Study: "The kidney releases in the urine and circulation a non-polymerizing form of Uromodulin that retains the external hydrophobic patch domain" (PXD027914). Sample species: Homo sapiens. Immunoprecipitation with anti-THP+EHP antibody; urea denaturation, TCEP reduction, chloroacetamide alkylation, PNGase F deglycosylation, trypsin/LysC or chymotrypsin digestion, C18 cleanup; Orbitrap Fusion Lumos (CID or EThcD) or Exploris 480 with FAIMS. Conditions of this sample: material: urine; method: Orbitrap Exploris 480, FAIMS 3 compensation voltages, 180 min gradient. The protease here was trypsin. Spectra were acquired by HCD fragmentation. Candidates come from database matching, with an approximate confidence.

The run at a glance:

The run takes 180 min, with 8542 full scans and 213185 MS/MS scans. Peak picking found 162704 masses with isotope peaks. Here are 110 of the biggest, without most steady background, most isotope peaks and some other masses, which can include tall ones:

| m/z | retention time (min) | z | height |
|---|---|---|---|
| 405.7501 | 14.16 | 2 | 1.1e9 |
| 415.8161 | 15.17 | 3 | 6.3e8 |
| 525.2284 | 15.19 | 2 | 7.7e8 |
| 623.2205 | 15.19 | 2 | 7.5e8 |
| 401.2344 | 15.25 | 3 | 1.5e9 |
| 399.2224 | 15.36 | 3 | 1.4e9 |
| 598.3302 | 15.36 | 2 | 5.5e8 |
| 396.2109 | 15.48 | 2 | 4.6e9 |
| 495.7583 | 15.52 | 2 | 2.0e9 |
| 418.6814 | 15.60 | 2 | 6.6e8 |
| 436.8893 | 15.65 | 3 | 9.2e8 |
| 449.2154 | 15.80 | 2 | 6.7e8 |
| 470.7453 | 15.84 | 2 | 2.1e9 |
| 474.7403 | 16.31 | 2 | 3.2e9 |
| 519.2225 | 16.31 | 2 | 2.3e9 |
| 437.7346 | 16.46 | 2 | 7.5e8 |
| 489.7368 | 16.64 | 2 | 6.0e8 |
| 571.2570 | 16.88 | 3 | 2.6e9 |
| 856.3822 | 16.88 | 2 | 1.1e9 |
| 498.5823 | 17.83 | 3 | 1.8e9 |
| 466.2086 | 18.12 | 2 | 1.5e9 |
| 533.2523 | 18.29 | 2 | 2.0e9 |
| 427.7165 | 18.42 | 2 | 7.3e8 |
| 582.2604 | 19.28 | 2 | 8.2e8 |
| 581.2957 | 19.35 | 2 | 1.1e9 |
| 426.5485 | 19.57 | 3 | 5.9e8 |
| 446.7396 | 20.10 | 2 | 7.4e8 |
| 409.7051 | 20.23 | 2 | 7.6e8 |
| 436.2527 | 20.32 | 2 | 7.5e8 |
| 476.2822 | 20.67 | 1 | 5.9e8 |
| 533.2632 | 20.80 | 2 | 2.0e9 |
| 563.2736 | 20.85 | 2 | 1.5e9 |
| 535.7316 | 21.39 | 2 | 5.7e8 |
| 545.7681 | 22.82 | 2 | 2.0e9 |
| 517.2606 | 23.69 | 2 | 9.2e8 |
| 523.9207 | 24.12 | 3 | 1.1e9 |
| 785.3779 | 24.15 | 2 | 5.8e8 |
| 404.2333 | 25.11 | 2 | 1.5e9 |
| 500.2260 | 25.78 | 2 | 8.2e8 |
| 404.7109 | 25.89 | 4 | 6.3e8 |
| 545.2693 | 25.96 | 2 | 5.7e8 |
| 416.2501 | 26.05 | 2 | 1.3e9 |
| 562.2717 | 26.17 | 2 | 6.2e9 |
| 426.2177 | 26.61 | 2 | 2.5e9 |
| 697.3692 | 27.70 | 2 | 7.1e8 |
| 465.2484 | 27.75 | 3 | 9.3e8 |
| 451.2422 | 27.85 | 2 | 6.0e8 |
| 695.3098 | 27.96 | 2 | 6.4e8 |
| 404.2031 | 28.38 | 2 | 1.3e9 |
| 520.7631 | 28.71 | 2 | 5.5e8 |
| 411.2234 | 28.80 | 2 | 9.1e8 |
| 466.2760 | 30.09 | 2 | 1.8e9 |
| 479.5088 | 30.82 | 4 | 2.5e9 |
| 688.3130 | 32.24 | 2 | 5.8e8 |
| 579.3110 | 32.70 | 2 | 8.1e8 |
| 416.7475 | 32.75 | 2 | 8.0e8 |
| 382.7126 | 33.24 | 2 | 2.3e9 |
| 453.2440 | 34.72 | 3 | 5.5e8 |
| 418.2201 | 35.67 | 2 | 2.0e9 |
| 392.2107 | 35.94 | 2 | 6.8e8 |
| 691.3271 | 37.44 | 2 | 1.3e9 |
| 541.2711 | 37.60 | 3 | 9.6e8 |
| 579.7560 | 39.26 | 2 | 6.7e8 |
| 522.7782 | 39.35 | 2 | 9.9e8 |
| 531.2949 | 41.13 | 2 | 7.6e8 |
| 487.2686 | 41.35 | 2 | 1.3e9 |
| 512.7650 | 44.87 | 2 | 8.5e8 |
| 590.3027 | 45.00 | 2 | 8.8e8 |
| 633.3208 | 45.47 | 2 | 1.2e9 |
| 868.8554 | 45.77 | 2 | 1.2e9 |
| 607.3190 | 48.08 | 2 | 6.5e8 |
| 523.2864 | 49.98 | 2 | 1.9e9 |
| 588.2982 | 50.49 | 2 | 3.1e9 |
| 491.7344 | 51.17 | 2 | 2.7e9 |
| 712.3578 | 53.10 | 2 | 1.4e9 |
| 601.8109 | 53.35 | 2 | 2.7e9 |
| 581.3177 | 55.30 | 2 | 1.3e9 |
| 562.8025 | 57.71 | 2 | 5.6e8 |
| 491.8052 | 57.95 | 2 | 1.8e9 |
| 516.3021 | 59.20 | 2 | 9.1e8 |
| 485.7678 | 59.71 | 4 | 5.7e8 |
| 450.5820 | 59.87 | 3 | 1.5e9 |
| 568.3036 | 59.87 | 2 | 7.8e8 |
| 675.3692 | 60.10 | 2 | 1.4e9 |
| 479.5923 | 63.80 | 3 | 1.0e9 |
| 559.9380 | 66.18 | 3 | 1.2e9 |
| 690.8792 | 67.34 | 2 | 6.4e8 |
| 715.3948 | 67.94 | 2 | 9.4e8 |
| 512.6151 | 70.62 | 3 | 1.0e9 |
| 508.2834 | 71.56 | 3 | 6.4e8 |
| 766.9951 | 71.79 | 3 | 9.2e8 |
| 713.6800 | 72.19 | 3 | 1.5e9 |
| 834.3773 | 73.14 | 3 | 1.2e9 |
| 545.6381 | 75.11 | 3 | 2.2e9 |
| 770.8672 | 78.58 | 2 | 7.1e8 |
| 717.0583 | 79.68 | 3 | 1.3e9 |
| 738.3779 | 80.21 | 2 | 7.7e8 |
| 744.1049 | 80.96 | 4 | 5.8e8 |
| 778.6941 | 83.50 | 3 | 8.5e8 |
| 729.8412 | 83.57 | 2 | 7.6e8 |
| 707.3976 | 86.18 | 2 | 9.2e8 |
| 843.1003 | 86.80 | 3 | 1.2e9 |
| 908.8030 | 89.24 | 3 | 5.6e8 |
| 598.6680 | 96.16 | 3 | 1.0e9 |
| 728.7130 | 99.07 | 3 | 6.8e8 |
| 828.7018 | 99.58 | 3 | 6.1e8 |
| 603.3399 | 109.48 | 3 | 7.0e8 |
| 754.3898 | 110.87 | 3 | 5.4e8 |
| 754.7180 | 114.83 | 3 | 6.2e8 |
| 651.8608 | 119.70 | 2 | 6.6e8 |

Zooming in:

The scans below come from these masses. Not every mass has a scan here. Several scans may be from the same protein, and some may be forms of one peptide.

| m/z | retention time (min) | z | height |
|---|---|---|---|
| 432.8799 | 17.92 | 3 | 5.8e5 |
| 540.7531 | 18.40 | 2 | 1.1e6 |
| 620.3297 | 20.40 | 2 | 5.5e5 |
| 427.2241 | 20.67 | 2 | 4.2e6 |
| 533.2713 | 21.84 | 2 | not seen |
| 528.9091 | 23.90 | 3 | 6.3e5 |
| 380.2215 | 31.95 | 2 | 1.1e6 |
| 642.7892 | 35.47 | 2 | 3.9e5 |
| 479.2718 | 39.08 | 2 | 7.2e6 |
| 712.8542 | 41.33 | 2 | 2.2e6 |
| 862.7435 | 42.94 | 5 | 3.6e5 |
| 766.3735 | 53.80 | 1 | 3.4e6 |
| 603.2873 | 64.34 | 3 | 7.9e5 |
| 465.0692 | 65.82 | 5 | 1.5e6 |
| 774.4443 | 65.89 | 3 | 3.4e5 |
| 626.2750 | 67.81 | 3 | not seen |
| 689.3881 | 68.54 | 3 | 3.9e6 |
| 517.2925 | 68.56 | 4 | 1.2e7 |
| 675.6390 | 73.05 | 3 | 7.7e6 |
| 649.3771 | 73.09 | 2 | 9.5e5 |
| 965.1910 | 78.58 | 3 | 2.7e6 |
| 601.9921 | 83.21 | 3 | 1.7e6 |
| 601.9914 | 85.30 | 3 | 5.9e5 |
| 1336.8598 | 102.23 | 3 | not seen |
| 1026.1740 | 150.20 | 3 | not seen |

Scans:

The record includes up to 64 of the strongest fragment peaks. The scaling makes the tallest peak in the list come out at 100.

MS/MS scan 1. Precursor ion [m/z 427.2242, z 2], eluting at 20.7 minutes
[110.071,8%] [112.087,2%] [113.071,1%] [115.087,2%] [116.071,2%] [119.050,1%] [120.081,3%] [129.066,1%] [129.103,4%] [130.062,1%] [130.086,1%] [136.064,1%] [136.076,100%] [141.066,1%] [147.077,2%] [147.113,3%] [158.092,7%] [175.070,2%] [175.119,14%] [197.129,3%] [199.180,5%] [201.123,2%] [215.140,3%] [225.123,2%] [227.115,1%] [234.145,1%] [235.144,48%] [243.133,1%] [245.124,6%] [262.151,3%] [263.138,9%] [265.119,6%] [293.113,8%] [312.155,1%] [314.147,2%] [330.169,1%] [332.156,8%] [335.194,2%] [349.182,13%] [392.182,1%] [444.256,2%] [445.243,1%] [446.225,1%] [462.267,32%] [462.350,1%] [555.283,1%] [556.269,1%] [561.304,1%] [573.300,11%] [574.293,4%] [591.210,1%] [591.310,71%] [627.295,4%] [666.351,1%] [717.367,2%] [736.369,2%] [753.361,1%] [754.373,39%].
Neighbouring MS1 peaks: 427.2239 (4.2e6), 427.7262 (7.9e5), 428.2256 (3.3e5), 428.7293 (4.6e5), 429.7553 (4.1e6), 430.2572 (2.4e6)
Likeliest peptide: VYELSSR - 99%
Matched peaks: 175.119 is y1 | 262.151 is y2 | 349.182 is y3 | 462.267 is y4 | 591.310 is y5 | 754.373 is y6 | 263.138 is b2 | 392.182 is b3 | 158.092 is y1-17 | 332.156 is y3-17 | 444.256 is y4-18 | 445.243 is y4-17 | 573.300 is y5-18 | 736.369 is y6-18 | 574.293 is b5-18 | 235.144 is a2 | 147.077 is internal-SS-28 | 175.070 is internal-SS | 201.123 is internal-LS | 215.140 is internal-EL-28 | 225.123 is internal-EL-18 | 243.133 is internal-EL | 265.119 is internal-YE-28 | 293.113 is internal-YE | 112.087 is immonium R-17 | 136.076 is immonium Y

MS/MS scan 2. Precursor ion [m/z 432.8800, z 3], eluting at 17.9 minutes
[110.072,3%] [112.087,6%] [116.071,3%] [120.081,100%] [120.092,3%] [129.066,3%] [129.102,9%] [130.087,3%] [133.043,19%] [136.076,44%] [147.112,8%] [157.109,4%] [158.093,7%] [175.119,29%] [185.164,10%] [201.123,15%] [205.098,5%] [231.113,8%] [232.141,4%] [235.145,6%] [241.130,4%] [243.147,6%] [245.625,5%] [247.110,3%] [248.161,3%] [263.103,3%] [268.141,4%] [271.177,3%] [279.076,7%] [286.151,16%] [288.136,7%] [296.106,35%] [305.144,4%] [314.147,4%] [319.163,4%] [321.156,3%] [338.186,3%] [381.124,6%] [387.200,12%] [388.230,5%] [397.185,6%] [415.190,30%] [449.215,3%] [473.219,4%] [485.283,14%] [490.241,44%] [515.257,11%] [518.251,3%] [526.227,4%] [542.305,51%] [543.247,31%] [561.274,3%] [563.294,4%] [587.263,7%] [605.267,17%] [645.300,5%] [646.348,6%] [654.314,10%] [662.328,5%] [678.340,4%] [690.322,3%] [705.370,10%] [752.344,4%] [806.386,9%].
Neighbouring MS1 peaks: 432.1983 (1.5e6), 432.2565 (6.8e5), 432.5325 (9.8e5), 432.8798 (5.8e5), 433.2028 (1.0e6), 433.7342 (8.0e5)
Likeliest peptide: VYDLC[+57.0215]AQKGDK - 55%; else none of these - 45%
Matched peaks: 147.112 is y1 | 319.163 is y3 | 646.348 is y6 | 806.386 is y7 | 518.251 is b9^2+ | 129.102 is y1-18 | 130.087 is y1-17 | 235.145 is a2 | 133.043 is immonium C(cam) | 136.076 is immonium Y

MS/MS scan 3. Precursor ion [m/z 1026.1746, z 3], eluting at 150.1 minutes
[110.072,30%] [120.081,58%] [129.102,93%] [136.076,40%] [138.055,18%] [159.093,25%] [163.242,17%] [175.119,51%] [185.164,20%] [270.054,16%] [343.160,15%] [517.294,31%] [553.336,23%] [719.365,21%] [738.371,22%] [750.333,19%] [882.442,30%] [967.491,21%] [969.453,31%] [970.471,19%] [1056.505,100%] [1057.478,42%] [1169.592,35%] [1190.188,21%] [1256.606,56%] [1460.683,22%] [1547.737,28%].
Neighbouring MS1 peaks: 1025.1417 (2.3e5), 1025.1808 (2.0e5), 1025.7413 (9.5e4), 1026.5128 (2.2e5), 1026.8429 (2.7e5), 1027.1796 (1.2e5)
Likeliest peptide: none found

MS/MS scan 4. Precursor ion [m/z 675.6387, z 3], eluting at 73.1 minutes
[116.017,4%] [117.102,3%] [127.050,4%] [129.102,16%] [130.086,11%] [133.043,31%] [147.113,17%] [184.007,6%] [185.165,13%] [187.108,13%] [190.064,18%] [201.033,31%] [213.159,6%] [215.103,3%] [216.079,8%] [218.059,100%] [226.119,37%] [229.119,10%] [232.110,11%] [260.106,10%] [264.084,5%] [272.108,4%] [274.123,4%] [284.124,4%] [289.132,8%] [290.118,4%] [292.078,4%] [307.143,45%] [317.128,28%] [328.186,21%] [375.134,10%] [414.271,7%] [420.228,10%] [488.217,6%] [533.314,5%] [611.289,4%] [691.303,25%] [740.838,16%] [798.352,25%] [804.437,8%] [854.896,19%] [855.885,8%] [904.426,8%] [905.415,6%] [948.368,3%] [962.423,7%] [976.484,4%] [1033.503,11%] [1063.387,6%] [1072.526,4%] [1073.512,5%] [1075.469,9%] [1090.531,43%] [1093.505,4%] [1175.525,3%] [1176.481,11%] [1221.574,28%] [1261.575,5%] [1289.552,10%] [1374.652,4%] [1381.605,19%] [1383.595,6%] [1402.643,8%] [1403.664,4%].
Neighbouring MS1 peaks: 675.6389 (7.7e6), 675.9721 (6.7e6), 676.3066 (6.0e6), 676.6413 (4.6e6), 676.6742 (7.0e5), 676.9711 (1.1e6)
Likeliest peptide: GC[+57.0215]VLDVC[+57.0215]MGGGDRDILC[+57.0215]K - 99%
Matched peaks: 147.113 is y1 | 307.143 is y2 | 420.228 is y3 | 533.314 is y4 | 804.437 is y6 | 976.484 is y8 | 1033.503 is y9 | 1090.531 is y10 | 1221.574 is y11 | 611.289 is y11^2+ | 1381.605 is y12 | 691.303 is y12^2+ | 740.838 is y13^2+ | 798.352 is y14^2+ | 854.896 is y15^2+ | 904.426 is y16^2+ | 218.059 is b2 | 317.128 is b3 | 129.102 is y1-18 | 130.086 is y1-17 | 290.118 is y2-17 | 1072.526 is y10-18 | 1073.512 is y10-17 | 190.064 is a2 | 289.132 is a3 | 185.165 is internal-VL-28 | 187.108 is internal-DV-28 | 213.159 is internal-VL | 215.103 is internal-DV | 229.119 is internal-LD | 232.110 is internal-C[+57.0215]V-28 | 260.106 is internal-C[+57.0215]V | 264.084 is internal-C[+57.0215]M-28 | 274.123 is internal-LC[+57.0215] | 292.078 is internal-C[+57.0215]M | 328.186 is internal-VLD | 375.134 is internal-DVC[+57.0215] | 488.217 is internal-C[+57.0215]VLD | 133.043 is immonium C(cam)

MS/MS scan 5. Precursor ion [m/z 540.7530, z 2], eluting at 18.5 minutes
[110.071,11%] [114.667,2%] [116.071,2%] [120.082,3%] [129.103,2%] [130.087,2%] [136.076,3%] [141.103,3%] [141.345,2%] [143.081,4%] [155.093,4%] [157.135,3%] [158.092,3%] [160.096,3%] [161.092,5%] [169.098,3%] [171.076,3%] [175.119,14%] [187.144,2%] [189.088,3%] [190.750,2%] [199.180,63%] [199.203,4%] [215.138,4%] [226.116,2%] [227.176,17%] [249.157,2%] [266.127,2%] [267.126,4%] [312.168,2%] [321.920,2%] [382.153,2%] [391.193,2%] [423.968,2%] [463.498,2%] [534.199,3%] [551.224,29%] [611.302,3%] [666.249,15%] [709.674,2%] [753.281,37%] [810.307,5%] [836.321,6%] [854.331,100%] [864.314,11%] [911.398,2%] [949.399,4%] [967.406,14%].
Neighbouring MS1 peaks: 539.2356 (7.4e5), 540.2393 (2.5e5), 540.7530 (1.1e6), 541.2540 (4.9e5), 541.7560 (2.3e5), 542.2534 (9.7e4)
Likeliest peptide: LLTSDC[+57.0215]SER - 99%
Matched peaks: 175.119 is y1 | 391.193 is y3 | 551.224 is y4 | 666.249 is y5 | 753.281 is y6 | 854.331 is y7 | 967.406 is y8 | 227.176 is b2 | 158.092 is y1-17 | 534.199 is y4-17 | 836.321 is y7-18 | 949.399 is y8-18 | 199.180 is a2 | 161.092 is internal-TS-28 | 171.076 is internal-TS-18 | 187.144 is internal-LT-28 | 189.088 is internal-TS | 215.138 is internal-LT

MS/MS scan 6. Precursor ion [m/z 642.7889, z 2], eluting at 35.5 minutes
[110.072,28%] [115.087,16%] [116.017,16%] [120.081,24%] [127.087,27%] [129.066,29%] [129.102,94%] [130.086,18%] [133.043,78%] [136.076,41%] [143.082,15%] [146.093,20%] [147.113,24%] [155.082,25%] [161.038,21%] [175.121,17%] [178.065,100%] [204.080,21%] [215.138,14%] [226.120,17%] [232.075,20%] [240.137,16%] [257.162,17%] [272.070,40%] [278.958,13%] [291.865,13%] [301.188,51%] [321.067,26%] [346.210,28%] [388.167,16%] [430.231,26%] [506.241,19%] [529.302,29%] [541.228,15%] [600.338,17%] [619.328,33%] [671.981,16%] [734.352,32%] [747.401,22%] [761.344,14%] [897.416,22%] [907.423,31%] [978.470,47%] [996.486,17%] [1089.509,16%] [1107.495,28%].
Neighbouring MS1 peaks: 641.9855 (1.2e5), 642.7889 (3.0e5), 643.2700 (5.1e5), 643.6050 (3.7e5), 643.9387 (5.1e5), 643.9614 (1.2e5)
Likeliest peptide: QC[+57.0215]VYDLC[+57.0215]AQK - 99%
Matched peaks: 147.113 is y1 | 346.210 is y3 | 506.241 is y4 | 619.328 is y5 | 734.352 is y6 | 897.416 is y7 | 996.486 is y8 | 388.167 is b3 | 129.102 is y1-18 | 130.086 is y1-17 | 257.162 is y2-18 | 978.470 is y8-18 | 272.070 is b2-17 | 133.043 is immonium C(cam) | 136.076 is immonium Y

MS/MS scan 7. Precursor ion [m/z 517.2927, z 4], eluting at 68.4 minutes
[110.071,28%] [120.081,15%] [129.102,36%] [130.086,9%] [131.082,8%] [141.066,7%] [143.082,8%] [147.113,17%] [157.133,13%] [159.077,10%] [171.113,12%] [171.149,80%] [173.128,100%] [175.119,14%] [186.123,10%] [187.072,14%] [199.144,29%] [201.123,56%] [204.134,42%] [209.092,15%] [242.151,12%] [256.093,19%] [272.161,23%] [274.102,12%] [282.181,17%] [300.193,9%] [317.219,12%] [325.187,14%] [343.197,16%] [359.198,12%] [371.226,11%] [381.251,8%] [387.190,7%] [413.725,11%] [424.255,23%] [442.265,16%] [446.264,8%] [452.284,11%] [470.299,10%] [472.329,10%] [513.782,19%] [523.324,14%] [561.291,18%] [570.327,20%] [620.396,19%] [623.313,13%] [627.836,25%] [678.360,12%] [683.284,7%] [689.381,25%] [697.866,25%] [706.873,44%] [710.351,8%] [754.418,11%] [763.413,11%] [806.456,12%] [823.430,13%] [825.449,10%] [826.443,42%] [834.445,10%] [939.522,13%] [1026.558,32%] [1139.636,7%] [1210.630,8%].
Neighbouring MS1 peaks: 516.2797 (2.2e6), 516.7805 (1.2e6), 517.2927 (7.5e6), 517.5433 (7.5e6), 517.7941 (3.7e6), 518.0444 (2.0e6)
Likeliest peptide: VVTVAALGTN[+0.9840]ISIHKDEIGK - 99%
Matched peaks: 147.113 is y1 | 204.134 is y2 | 317.219 is y3 | 446.264 is y4 | 561.291 is y5 | 689.381 is y6 | 826.443 is y7 | 413.725 is y7^2+ | 939.522 is y8 | 1026.558 is y9 | 513.782 is y9^2+ | 1139.636 is y10 | 570.327 is y10^2+ | 627.836 is y11^2+ | 678.360 is y12^2+ | 706.873 is y13^2+ | 763.413 is y14^2+ | 834.445 is y16^2+ | 199.144 is b2 | 300.193 is b3 | 470.299 is b5 | 129.102 is y1-18 | 130.086 is y1-17 | 186.123 is y2-18 | 697.866 is y13-18^2+ | 754.418 is y14-18^2+ | 825.449 is y16-18^2+ | 282.181 is b3-18 | 381.251 is b4-18 | 452.284 is b5-18 | 523.324 is b6-18 | 171.149 is a2 | 131.082 is internal-GT-28 | 141.066 is internal-GT-18 | 143.082 is internal-AA | 159.077 is internal-GT | 171.113 is internal-VA | 173.128 is internal-VT-28 | 201.123 is internal-VT | 242.151 is internal-VAA | 256.093 is internal-GTN[+0.9840]-18 | 272.161 is internal-TVA | 274.102 is internal-GTN[+0.9840] | 343.197 is internal-TVAA | 371.226 is internal-VTVA | 387.190 is internal-LGTN[+0.9840] | 110.071 is immonium H

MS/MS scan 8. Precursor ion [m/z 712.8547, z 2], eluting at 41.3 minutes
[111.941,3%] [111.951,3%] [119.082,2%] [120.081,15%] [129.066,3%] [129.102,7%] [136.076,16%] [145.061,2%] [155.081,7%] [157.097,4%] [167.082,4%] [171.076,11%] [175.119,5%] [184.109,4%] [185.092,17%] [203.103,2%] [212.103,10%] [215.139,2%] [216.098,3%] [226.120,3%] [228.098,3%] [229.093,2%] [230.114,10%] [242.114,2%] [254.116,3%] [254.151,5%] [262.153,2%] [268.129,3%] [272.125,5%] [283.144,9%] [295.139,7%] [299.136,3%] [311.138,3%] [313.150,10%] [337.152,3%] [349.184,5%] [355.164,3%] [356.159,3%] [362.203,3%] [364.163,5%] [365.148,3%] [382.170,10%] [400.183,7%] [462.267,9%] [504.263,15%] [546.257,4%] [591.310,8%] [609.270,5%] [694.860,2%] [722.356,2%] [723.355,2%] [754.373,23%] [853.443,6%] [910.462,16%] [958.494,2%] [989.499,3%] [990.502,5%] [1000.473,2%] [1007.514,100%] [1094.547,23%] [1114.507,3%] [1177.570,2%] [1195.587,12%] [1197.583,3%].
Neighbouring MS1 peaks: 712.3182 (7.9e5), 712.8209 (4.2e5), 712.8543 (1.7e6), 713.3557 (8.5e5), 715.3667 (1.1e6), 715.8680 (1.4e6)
Against scan 1, this peptide measures about 571.26 Da heavier. Recurring here: scan 1's y1, y2, y3, y4, y5 and y6.
Likeliest peptide: GATTSPGVYELSSR - 99%
Matched peaks: 175.119 is y1 | 262.153 is y2 | 349.184 is y3 | 462.267 is y4 | 591.310 is y5 | 754.373 is y6 | 853.443 is y7 | 910.462 is y8 | 1007.514 is y9 | 504.263 is y9^2+ | 1094.547 is y10 | 1195.587 is y11 | 129.066 is b2 | 230.114 is b3 | 989.499 is y9-18 | 212.103 is b3-18 | 313.150 is b4-18 | 400.183 is b5-18 | 129.102 is internal-GV-28 | 155.081 is internal-PG | 157.097 is internal-GV | 167.082 is internal-SP-18 | 185.092 is internal-SP | 203.103 is internal-TT | 242.114 is internal-SPG | 254.151 is internal-PGV | 546.257 is internal-PGVYE | 136.076 is immonium Y

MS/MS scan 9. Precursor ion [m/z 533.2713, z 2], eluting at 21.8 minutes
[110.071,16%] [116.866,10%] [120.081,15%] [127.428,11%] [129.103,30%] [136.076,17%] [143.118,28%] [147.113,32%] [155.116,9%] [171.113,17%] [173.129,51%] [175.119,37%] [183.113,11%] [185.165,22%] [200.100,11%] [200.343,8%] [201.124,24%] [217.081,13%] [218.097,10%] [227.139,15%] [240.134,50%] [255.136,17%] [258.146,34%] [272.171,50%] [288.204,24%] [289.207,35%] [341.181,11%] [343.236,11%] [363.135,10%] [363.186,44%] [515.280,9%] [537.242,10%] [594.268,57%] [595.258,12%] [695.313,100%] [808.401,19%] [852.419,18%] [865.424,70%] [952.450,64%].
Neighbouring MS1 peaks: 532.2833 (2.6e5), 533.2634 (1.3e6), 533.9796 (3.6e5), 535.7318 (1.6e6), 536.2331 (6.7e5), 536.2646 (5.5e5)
Likeliest peptide: LSGLTGC[+57.0215]TTR - 99%
Matched peaks: 175.119 is y1 | 537.242 is y4 | 594.268 is y5 | 695.313 is y6 | 808.401 is y7 | 865.424 is y8 | 952.450 is y9 | 201.124 is b2 | 258.146 is b3 | 183.113 is b2-18 | 240.134 is b3-18 | 173.129 is a2 | 143.118 is internal-GL-28 | 171.113 is internal-GL | 363.135 is internal-C[+57.0215]TT

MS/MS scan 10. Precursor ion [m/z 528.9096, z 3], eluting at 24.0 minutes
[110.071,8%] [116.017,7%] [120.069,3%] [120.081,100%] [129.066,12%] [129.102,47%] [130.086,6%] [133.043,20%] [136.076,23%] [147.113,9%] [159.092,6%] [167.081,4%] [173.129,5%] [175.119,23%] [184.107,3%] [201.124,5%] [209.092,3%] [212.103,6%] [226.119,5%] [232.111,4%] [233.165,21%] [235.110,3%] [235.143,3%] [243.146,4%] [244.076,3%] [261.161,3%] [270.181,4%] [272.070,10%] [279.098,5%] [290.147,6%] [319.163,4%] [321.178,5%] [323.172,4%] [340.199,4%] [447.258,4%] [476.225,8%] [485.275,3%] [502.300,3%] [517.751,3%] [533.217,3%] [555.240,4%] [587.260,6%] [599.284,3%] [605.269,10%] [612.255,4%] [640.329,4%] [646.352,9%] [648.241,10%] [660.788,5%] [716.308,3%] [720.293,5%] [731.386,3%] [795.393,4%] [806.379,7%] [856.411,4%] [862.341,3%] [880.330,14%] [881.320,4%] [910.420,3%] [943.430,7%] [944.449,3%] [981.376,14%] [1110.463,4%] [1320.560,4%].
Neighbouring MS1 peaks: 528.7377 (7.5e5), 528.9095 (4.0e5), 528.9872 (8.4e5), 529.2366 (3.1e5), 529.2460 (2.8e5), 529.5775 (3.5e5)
Relative to scan 6, this peptide measures about 300.14 Da heavier. The peaks in common include scan 6's y1. Shifted by that mass: scan 6's y3 to 646.352 (y6 here), y4 to 806.379 (y7 here).
Likeliest peptide: QC[+57.0215]VYDLC[+57.0215]AQKGDK - 99%
Matched peaks: 147.113 is y1 | 319.163 is y3 | 447.258 is y4 | 646.352 is y6 | 806.379 is y7 | 517.751 is y9^2+ | 599.284 is y10^2+ | 129.102 is y1-18 | 130.086 is y1-17 | 272.070 is b2-17 | 533.217 is b4-18 | 648.241 is b5-18 | 133.043 is immonium C(cam) | 136.076 is immonium Y

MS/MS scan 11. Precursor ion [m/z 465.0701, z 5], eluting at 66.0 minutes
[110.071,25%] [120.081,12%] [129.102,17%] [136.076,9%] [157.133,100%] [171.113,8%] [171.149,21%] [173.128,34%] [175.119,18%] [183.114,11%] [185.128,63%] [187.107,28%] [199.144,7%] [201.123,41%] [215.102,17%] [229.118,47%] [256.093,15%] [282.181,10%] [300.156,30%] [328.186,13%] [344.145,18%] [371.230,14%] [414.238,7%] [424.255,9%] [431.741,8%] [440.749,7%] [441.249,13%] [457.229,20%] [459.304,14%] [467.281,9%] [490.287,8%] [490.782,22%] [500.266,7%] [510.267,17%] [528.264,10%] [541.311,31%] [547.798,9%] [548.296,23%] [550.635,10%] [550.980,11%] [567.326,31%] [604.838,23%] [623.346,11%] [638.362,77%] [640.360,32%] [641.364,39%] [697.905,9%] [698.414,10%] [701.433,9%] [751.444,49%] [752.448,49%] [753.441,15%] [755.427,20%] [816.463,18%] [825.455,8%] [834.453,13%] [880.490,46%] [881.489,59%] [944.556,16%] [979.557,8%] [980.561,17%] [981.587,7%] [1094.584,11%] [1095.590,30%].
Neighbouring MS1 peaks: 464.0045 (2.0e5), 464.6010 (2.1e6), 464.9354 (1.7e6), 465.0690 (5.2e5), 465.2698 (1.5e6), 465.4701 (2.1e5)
Compared with scan 7, this peptide measures about 255.17 Da heavier. The peaks in common include that scan's b2. Shifted by that mass, divided by the ion's charge: that scan's y2 to 459.304 (y4 here), y4 to 701.433 (y6 here), y5 to 816.463 (y7 here), y6 to 944.556 (y8 here), y7^2+ to 541.311 (y9^2+ here).
Likeliest peptide: VVTVAALGTN[+0.9840]ISIHKDEIGKVR - 98%
Matched peaks: 175.119 is y1 | 459.304 is y4 | 701.433 is y6 | 816.463 is y7 | 944.556 is y8 | 541.311 is y9^2+ | 641.364 is y11^2+ | 697.905 is y12^2+ | 755.427 is y13^2+ | 834.453 is y15^2+ | 199.144 is b2 | 753.441 is b15^2+ | 825.455 is y15-18^2+ | 282.181 is b3-18 | 171.149 is a2 | 110.071 is immonium H

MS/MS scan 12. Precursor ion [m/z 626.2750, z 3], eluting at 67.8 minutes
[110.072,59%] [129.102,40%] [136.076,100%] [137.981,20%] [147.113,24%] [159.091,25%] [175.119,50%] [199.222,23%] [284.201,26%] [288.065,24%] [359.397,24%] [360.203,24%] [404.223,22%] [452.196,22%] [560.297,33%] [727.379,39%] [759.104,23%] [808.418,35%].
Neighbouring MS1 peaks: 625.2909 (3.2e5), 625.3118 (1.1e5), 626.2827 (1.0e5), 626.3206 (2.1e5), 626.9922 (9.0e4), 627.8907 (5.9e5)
Likeliest peptide: unidentified

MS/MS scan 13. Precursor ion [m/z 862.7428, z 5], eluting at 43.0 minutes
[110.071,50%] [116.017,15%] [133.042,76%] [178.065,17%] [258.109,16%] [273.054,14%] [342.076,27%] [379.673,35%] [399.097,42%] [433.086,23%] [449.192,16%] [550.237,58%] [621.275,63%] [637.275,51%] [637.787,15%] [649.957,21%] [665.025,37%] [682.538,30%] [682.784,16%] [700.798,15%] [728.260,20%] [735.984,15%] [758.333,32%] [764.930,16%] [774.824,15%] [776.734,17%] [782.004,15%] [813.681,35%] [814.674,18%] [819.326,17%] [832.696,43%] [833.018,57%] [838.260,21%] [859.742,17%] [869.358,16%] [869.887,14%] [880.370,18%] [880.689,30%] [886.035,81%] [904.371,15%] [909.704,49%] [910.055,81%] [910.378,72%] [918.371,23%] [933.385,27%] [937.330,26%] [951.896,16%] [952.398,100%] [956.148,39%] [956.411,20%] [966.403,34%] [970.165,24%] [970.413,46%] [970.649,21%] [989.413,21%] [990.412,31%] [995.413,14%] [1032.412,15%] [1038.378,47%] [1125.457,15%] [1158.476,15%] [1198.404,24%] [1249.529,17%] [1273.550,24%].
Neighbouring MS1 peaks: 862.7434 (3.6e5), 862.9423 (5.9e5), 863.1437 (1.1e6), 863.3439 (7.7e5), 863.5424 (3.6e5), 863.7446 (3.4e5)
Likeliest peptide: C[+39.9949]EC[+57.0215]GPGGHVTC[+57.0215]QEGAAC[+57.0215]GPHEEC[+57.0215]RLEDGVQAC[+57.0215]HATGC[+57.0215]GR - 75%; else none of these - 25%
Matched peaks: 449.192 is y4 | 550.237 is y5 | 621.275 is y6 | 758.333 is y7 | 379.673 is y7^2+ | 918.371 is y8 | 989.413 is y9 | 1273.550 is y12 | 637.275 is y12^2+ | 813.681 is y21^3+ | 832.696 is y22^3+ | 886.035 is y23^3+ | 909.704 is y24^3+ | 933.385 is y25^3+ | 952.398 is y26^3+ | 995.413 is y27^3+ | 273.054 is b2 | 433.086 is b3 | 838.260 is b8 | 937.330 is b9 | 1038.378 is b10 | 1198.404 is b11 | 728.260 is b13^2+ | 116.017 is a1 | 258.109 is internal-QE | 110.071 is immonium H | 133.042 is immonium C(cam)

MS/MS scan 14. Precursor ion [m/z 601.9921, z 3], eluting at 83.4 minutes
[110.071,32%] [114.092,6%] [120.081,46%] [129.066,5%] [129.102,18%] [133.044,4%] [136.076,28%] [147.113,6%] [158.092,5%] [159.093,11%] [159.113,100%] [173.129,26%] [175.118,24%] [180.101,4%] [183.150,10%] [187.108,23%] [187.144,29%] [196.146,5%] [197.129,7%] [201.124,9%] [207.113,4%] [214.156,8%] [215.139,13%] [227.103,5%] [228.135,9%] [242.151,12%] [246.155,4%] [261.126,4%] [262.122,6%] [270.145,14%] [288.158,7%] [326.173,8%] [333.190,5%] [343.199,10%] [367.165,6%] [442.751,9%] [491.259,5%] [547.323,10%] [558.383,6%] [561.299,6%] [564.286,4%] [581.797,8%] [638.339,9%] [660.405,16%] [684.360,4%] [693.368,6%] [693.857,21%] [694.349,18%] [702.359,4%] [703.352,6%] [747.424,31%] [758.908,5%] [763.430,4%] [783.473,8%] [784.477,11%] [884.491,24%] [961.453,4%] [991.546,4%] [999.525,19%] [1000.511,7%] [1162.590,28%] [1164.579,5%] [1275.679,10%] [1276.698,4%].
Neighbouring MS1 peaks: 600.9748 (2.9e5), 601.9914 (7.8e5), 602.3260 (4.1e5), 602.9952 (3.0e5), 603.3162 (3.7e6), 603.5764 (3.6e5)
Likeliest peptide: SVTLQIYN[+0.9840]HSLTLSAR - 99%
Matched peaks: 175.118 is y1 | 246.155 is y2 | 333.190 is y3 | 547.323 is y5 | 660.405 is y6 | 747.424 is y7 | 884.491 is y8 | 442.751 is y8^2+ | 999.525 is y9 | 1162.590 is y10 | 581.797 is y10^2+ | 1275.679 is y11 | 638.339 is y11^2+ | 702.359 is y12^2+ | 758.908 is y13^2+ | 187.108 is b2 | 288.158 is b3 | 158.092 is y1-17 | 491.259 is y9-18^2+ | 693.368 is y12-18^2+ | 693.857 is y12-17^2+ | 270.145 is b3-18 | 159.113 is a2 | 173.129 is internal-VT-28 | 187.144 is internal-TL-28 | 197.129 is internal-TL-18 | 201.124 is internal-VT | 214.156 is internal-LQ-28 | 215.139 is internal-TL | 242.151 is internal-LQ | 343.199 is internal-TLQ | 110.071 is immonium H | 136.076 is immonium Y

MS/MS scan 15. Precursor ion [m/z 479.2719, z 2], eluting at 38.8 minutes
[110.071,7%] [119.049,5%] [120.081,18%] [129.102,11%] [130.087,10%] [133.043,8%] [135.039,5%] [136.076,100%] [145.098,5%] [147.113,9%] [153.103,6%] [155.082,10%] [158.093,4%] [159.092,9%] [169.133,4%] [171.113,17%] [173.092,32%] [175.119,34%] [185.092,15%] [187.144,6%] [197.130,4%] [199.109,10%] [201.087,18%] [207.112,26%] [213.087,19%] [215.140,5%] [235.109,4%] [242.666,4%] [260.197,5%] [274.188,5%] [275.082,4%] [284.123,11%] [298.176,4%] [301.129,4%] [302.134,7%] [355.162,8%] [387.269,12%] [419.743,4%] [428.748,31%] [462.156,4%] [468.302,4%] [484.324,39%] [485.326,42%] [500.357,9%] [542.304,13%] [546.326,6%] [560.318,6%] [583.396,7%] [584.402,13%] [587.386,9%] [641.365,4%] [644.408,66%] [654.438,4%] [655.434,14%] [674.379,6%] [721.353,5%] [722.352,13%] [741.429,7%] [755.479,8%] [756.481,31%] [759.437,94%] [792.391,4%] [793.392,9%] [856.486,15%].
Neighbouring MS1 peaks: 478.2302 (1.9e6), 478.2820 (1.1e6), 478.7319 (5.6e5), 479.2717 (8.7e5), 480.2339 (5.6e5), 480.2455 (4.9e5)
Likeliest peptide: TPDGSLLVR - 99%
Matched peaks: 175.119 is y1 | 274.188 is y2 | 387.269 is y3 | 500.357 is y4 | 587.386 is y5 | 644.408 is y6 | 759.437 is y7 | 856.486 is y8 | 428.748 is y8^2+ | 199.109 is b2 | 158.093 is y1-17 | 741.429 is y7-18 | 419.743 is y8-18^2+ | 171.113 is a2

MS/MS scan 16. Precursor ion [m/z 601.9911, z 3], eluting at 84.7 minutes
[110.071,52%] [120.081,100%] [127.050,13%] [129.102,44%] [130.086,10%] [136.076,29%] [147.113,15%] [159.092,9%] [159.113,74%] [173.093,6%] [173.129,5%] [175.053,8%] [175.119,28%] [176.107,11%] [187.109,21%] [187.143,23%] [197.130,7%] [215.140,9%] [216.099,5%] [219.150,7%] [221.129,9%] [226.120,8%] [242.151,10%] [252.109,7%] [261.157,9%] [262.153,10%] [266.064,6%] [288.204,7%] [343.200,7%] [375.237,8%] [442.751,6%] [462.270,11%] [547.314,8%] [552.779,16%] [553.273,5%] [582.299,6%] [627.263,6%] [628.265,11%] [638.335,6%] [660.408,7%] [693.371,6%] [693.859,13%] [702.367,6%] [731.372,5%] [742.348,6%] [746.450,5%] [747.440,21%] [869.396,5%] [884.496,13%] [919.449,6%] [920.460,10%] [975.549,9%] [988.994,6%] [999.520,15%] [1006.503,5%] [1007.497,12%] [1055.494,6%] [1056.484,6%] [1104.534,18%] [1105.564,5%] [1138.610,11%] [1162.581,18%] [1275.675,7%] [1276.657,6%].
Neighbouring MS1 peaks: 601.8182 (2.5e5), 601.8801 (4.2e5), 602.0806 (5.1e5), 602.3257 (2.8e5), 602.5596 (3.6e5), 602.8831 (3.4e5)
Same precursor as scan 14. The peaks in common include that scan's y7, y8, y8^2+, y9, y10, y11, y11^2+ and y12^2+.
Likeliest peptide: SVTLQIYN[+0.9840]HSLTLSAR - 99%
Matched peaks: 175.119 is y1 | 547.314 is y5 | 660.408 is y6 | 747.440 is y7 | 884.496 is y8 | 442.751 is y8^2+ | 999.520 is y9 | 1162.581 is y10 | 1275.675 is y11 | 638.335 is y11^2+ | 702.367 is y12^2+ | 187.109 is b2 | 920.460 is b8 | 693.371 is y12-18^2+ | 693.859 is y12-17^2+ | 159.113 is a2 | 343.200 is internal-TLQ | 110.071 is immonium H | 136.076 is immonium Y

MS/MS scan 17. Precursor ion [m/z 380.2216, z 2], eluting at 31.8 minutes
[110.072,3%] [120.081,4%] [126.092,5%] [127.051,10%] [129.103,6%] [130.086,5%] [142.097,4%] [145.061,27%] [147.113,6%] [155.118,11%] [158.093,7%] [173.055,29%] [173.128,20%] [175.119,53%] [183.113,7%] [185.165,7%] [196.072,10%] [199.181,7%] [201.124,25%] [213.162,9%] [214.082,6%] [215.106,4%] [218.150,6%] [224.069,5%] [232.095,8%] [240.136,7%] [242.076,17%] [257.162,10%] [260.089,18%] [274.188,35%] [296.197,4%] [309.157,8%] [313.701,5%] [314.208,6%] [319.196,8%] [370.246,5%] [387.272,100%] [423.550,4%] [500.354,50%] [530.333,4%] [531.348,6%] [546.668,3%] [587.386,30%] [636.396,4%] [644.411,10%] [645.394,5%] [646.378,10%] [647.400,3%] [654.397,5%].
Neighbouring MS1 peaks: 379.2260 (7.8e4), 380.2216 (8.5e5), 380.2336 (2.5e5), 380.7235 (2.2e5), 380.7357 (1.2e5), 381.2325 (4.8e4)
Compared with scan 15, this peptide measures about 198.10 Da lighter. Shared peaks include that scan's y1, y2, y3, y4, y5 and y6.
Likeliest peptide: DGSLLVR - 99%
Matched peaks: 175.119 is y1 | 274.188 is y2 | 387.272 is y3 | 500.354 is y4 | 587.386 is y5 | 644.411 is y6 | 173.055 is b2 | 260.089 is b3 | 158.093 is y1-17 | 257.162 is y2-17 | 370.246 is y3-17 | 313.701 is y6-18^2+ | 242.076 is b3-18 | 145.061 is a2 | 232.095 is a3 | 173.128 is internal-SL-28 | 183.113 is internal-SL-18 | 185.165 is internal-LV-28 | 201.124 is internal-SL | 213.162 is internal-LV | 296.197 is internal-SLL-18 | 314.208 is internal-SLL

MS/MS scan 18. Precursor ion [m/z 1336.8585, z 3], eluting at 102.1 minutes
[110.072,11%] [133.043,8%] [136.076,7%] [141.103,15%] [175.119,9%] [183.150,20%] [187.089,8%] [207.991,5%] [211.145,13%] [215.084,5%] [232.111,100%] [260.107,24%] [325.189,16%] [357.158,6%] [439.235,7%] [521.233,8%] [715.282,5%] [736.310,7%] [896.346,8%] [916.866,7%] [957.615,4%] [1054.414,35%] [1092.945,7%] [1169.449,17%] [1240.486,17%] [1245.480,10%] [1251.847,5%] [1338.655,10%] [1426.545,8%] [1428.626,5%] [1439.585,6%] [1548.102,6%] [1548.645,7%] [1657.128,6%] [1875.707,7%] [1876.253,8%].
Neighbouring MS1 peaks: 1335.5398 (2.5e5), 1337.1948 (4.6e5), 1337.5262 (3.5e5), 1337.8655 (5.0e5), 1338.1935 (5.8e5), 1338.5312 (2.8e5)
Likeliest peptide: C[+57.0215]VPLNN[+0.9840]GC[+57.0215]GC[+57.0215]WANGTYHEAGSEFWADGTC[+57.0215]SQWC[+57.0215]R - 40%; else C[+57.0215]VPLNNGC[+57.0215]GC[+57.0215]WAN[+0.9840]GTYHEAGSEFWADGTC[+57.0215]SQWC[+57.0215]R - 40%; else C[+57.0215]VPLN[+0.9840]NGC[+57.0215]GC[+57.0215]WANGTYHEAGSEFWADGTC[+57.0215]SQWC[+57.0215]R - 10%
Matched peaks, taking the likeliest candidate: 175.119 is y1 | 521.233 is y3 | 736.310 is y5 | 896.346 is y6 | 1054.414 is y8 | 1169.449 is y9 | 1240.486 is y10 | 1426.545 is y11 | 260.107 is b2 | 357.158 is b3 | 1548.102 is b28-18^2+ | 133.043 is a1 | 232.111 is a2 | 183.150 is internal-PL-28 | 211.145 is internal-PL | 325.189 is internal-PLN | 110.072 is immonium H | 136.076 is immonium Y

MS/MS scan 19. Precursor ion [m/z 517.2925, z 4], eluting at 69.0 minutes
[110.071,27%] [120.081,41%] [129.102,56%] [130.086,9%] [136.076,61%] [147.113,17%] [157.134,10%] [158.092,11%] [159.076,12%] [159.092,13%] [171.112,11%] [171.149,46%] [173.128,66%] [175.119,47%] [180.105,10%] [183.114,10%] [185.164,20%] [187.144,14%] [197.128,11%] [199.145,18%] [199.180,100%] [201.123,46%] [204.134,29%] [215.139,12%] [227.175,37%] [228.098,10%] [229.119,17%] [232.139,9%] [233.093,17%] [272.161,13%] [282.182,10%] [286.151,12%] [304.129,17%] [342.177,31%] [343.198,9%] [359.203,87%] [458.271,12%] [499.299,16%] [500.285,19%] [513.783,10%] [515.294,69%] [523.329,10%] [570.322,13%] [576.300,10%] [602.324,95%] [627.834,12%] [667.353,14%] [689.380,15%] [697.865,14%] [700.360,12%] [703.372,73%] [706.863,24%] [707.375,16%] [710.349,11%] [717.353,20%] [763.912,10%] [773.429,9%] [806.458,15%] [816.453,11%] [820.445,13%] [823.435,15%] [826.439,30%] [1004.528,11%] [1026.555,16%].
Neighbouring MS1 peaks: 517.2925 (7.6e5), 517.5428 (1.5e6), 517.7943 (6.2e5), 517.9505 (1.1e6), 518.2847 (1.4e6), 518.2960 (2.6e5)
Same precursor as scan 7. Recurring here: scan 7's y2, y6, y7, y9, y9^2+, y10^2+, y11^2+ and y13^2+.
Likeliest peptide: VVTVAALGTN[+0.9840]ISIHKDEIGK - 90%
Matched peaks: 147.113 is y1 | 204.134 is y2 | 689.380 is y6 | 826.439 is y7 | 1026.555 is y9 | 513.783 is y9^2+ | 570.322 is y10^2+ | 627.834 is y11^2+ | 706.863 is y13^2+ | 199.145 is b2 | 129.102 is y1-18 | 130.086 is y1-17 | 697.865 is y13-18^2+ | 282.182 is b3-18 | 523.329 is b6-18 | 171.149 is a2 | 110.071 is immonium H

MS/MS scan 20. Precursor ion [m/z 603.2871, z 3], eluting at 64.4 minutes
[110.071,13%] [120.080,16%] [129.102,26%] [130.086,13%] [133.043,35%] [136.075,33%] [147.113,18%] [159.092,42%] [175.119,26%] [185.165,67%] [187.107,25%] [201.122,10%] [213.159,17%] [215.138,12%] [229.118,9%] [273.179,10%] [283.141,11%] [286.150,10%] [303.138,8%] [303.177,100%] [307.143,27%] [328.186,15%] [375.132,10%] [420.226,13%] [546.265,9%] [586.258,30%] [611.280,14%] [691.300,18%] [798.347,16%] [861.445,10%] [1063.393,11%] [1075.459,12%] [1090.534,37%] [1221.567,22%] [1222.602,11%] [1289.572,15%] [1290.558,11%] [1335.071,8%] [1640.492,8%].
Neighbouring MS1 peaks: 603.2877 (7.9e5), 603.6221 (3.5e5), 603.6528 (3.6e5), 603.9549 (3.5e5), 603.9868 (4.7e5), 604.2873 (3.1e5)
Relative to scan 4, the neutral mass is about 217.05 Da lighter. Shared peaks include scan 4's y1, y2, y3, y10, y11, y11^2+, y12^2+ and y14^2+.
Likeliest peptide: VLDVC[+57.0215]MGGGDRDILC[+57.0215]K - 99%
Matched peaks: 147.113 is y1 | 307.143 is y2 | 420.226 is y3 | 1090.534 is y10 | 1221.567 is y11 | 611.280 is y11^2+ | 691.300 is y12^2+ | 798.347 is y14^2+ | 213.159 is b2 | 328.186 is b3 | 129.102 is y1-18 | 130.086 is y1-17 | 185.165 is a2 | 375.132 is internal-DVC[+57.0215] | 133.043 is immonium C(cam)

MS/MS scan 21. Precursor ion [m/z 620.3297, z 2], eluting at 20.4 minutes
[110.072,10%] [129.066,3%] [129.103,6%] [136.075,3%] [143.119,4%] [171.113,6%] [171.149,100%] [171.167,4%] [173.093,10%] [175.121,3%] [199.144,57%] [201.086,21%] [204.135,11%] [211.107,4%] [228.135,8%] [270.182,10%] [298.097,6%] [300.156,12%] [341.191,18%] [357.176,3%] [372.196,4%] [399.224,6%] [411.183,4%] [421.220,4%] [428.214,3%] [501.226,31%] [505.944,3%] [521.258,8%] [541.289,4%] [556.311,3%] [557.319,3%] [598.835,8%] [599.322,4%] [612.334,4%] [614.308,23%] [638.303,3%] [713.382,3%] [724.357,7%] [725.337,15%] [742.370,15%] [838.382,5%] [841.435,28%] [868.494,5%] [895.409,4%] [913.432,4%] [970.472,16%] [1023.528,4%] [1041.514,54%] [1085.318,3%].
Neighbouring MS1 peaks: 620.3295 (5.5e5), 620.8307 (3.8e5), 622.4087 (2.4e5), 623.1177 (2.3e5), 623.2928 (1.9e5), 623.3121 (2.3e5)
Likeliest peptide: VVAEVQIC[+57.0215]HGK - 99%
Matched peaks: 204.135 is y2 | 341.191 is y3 | 501.226 is y4 | 614.308 is y5 | 742.370 is y6 | 841.435 is y7 | 421.220 is y7^2+ | 970.472 is y8 | 1041.514 is y9 | 521.258 is y9^2+ | 199.144 is b2 | 270.182 is b3 | 399.224 is b4 | 129.103 is y1-18 | 725.337 is y6-17 | 171.149 is a2 | 143.119 is internal-VA-28 | 171.113 is internal-VA | 173.093 is internal-AE-28 | 201.086 is internal-AE | 228.135 is internal-VQ | 298.097 is internal-C[+57.0215]H | 300.156 is internal-VAE | 357.176 is internal-EVQ | 411.183 is internal-IC[+57.0215]H | 428.214 is internal-AEVQ | 110.072 is immonium H

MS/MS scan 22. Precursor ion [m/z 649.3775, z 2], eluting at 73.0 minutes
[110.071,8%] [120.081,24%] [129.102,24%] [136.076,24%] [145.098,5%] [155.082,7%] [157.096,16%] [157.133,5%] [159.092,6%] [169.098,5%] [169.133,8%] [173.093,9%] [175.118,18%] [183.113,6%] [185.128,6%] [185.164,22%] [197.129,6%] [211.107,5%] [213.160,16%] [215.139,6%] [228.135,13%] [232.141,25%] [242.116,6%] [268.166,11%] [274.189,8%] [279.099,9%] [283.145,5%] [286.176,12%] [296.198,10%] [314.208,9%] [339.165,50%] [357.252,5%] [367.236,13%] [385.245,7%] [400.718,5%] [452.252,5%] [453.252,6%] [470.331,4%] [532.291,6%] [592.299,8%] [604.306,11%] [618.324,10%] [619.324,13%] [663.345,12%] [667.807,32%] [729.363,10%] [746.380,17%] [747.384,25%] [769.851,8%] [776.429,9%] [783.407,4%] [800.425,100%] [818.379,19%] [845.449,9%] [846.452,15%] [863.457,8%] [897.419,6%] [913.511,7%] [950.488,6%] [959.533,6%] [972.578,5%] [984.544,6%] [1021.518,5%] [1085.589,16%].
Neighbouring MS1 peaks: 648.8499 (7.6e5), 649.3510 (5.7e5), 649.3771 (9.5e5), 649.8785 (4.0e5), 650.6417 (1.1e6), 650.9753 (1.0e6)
Likeliest peptide: VLTALPVSVADGR - 99%
Matched peaks: 175.118 is y1 | 232.141 is y2 | 604.306 is y6 | 800.425 is y8 | 400.718 is y8^2+ | 913.511 is y9 | 984.544 is y10 | 1085.589 is y11 | 213.160 is b2 | 314.208 is b3 | 385.245 is b4 | 783.407 is y8-17 | 296.198 is b3-18 | 367.236 is b4-18 | 185.164 is a2 | 357.252 is a4 | 268.166 is internal-LTA-18 | 286.176 is internal-LTA

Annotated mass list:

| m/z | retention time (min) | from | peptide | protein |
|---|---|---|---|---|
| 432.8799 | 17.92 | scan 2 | VYDLC[+57.0215]AQKGDK (uncertain) | FCGBP, if the peptide is right |
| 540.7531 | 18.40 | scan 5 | LLTSDC[+57.0215]SER | FCGBP |
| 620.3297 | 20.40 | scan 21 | VVAEVQIC[+57.0215]HGK | FCGBP |
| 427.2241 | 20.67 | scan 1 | VYELSSR | FCGBP |
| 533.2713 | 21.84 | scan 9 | LSGLTGC[+57.0215]TTR | FCGBP |
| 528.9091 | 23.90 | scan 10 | QC[+57.0215]VYDLC[+57.0215]AQKGDK | FCGBP |
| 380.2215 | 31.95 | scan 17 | DGSLLVR | FCGBP |
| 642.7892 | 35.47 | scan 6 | QC[+57.0215]VYDLC[+57.0215]AQK | FCGBP |
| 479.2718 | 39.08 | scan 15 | TPDGSLLVR | FCGBP |
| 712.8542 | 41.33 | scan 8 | GATTSPGVYELSSR | FCGBP |
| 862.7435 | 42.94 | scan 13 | C[+39.9949]EC[+57.0215]GPGGHVTC[+57.0215]QEGAAC[+57.0215]GPHEEC[+57.0215]RLEDGVQAC[+57.0215]HATGC[+57.0215]GR (uncertain) | FCGBP, if the peptide is right |
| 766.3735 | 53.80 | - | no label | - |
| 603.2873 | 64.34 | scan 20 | VLDVC[+57.0215]MGGGDRDILC[+57.0215]K | FCGBP |
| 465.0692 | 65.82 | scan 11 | VVTVAALGTN[+0.9840]ISIHKDEIGKVR | FCGBP |
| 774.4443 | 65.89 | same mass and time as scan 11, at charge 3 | VVTVAALGTN[+0.9840]ISIHKDEIGKVR | FCGBP |
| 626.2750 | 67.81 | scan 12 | no label | - |
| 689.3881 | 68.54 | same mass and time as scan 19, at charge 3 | VVTVAALGTN[+0.9840]ISIHKDEIGK | FCGBP |
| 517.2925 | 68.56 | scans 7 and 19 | VVTVAALGTN[+0.9840]ISIHKDEIGK | FCGBP |
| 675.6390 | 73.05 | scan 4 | GC[+57.0215]VLDVC[+57.0215]MGGGDRDILC[+57.0215]K | FCGBP |
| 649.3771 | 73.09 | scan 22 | VLTALPVSVADGR | FCGBP |
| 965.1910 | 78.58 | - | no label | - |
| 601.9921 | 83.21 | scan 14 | SVTLQIYN[+0.9840]HSLTLSAR | FCGBP |
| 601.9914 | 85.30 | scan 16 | SVTLQIYN[+0.9840]HSLTLSAR | FCGBP |
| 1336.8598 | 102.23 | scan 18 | C[+57.0215]VPLNN[+0.9840]GC[+57.0215]GC[+57.0215]WANGTYHEAGSEFWADGTC[+57.0215]SQWC[+57.0215]R (uncertain) | FCGBP |
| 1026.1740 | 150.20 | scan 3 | no label | - |

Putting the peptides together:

- Scans 1, 4, 5, 6, 7, 8, 9, 10, 11, 14, 15, 16, 17, 18, 19, 20, 21 and 22: 16 peptides of IgGFc-binding protein (FCGBP, Q9Y6R7). These scans cover residues 1734-1755, 1759-1771, 1904-1921, 2000-2033, 2131-2146, 5075-5087, 5141-5150, 5189-5197, 5251-5264, 5277-5287 and 5333-5341 of its 5405 residues. Scans 2 and 13 may belong here too.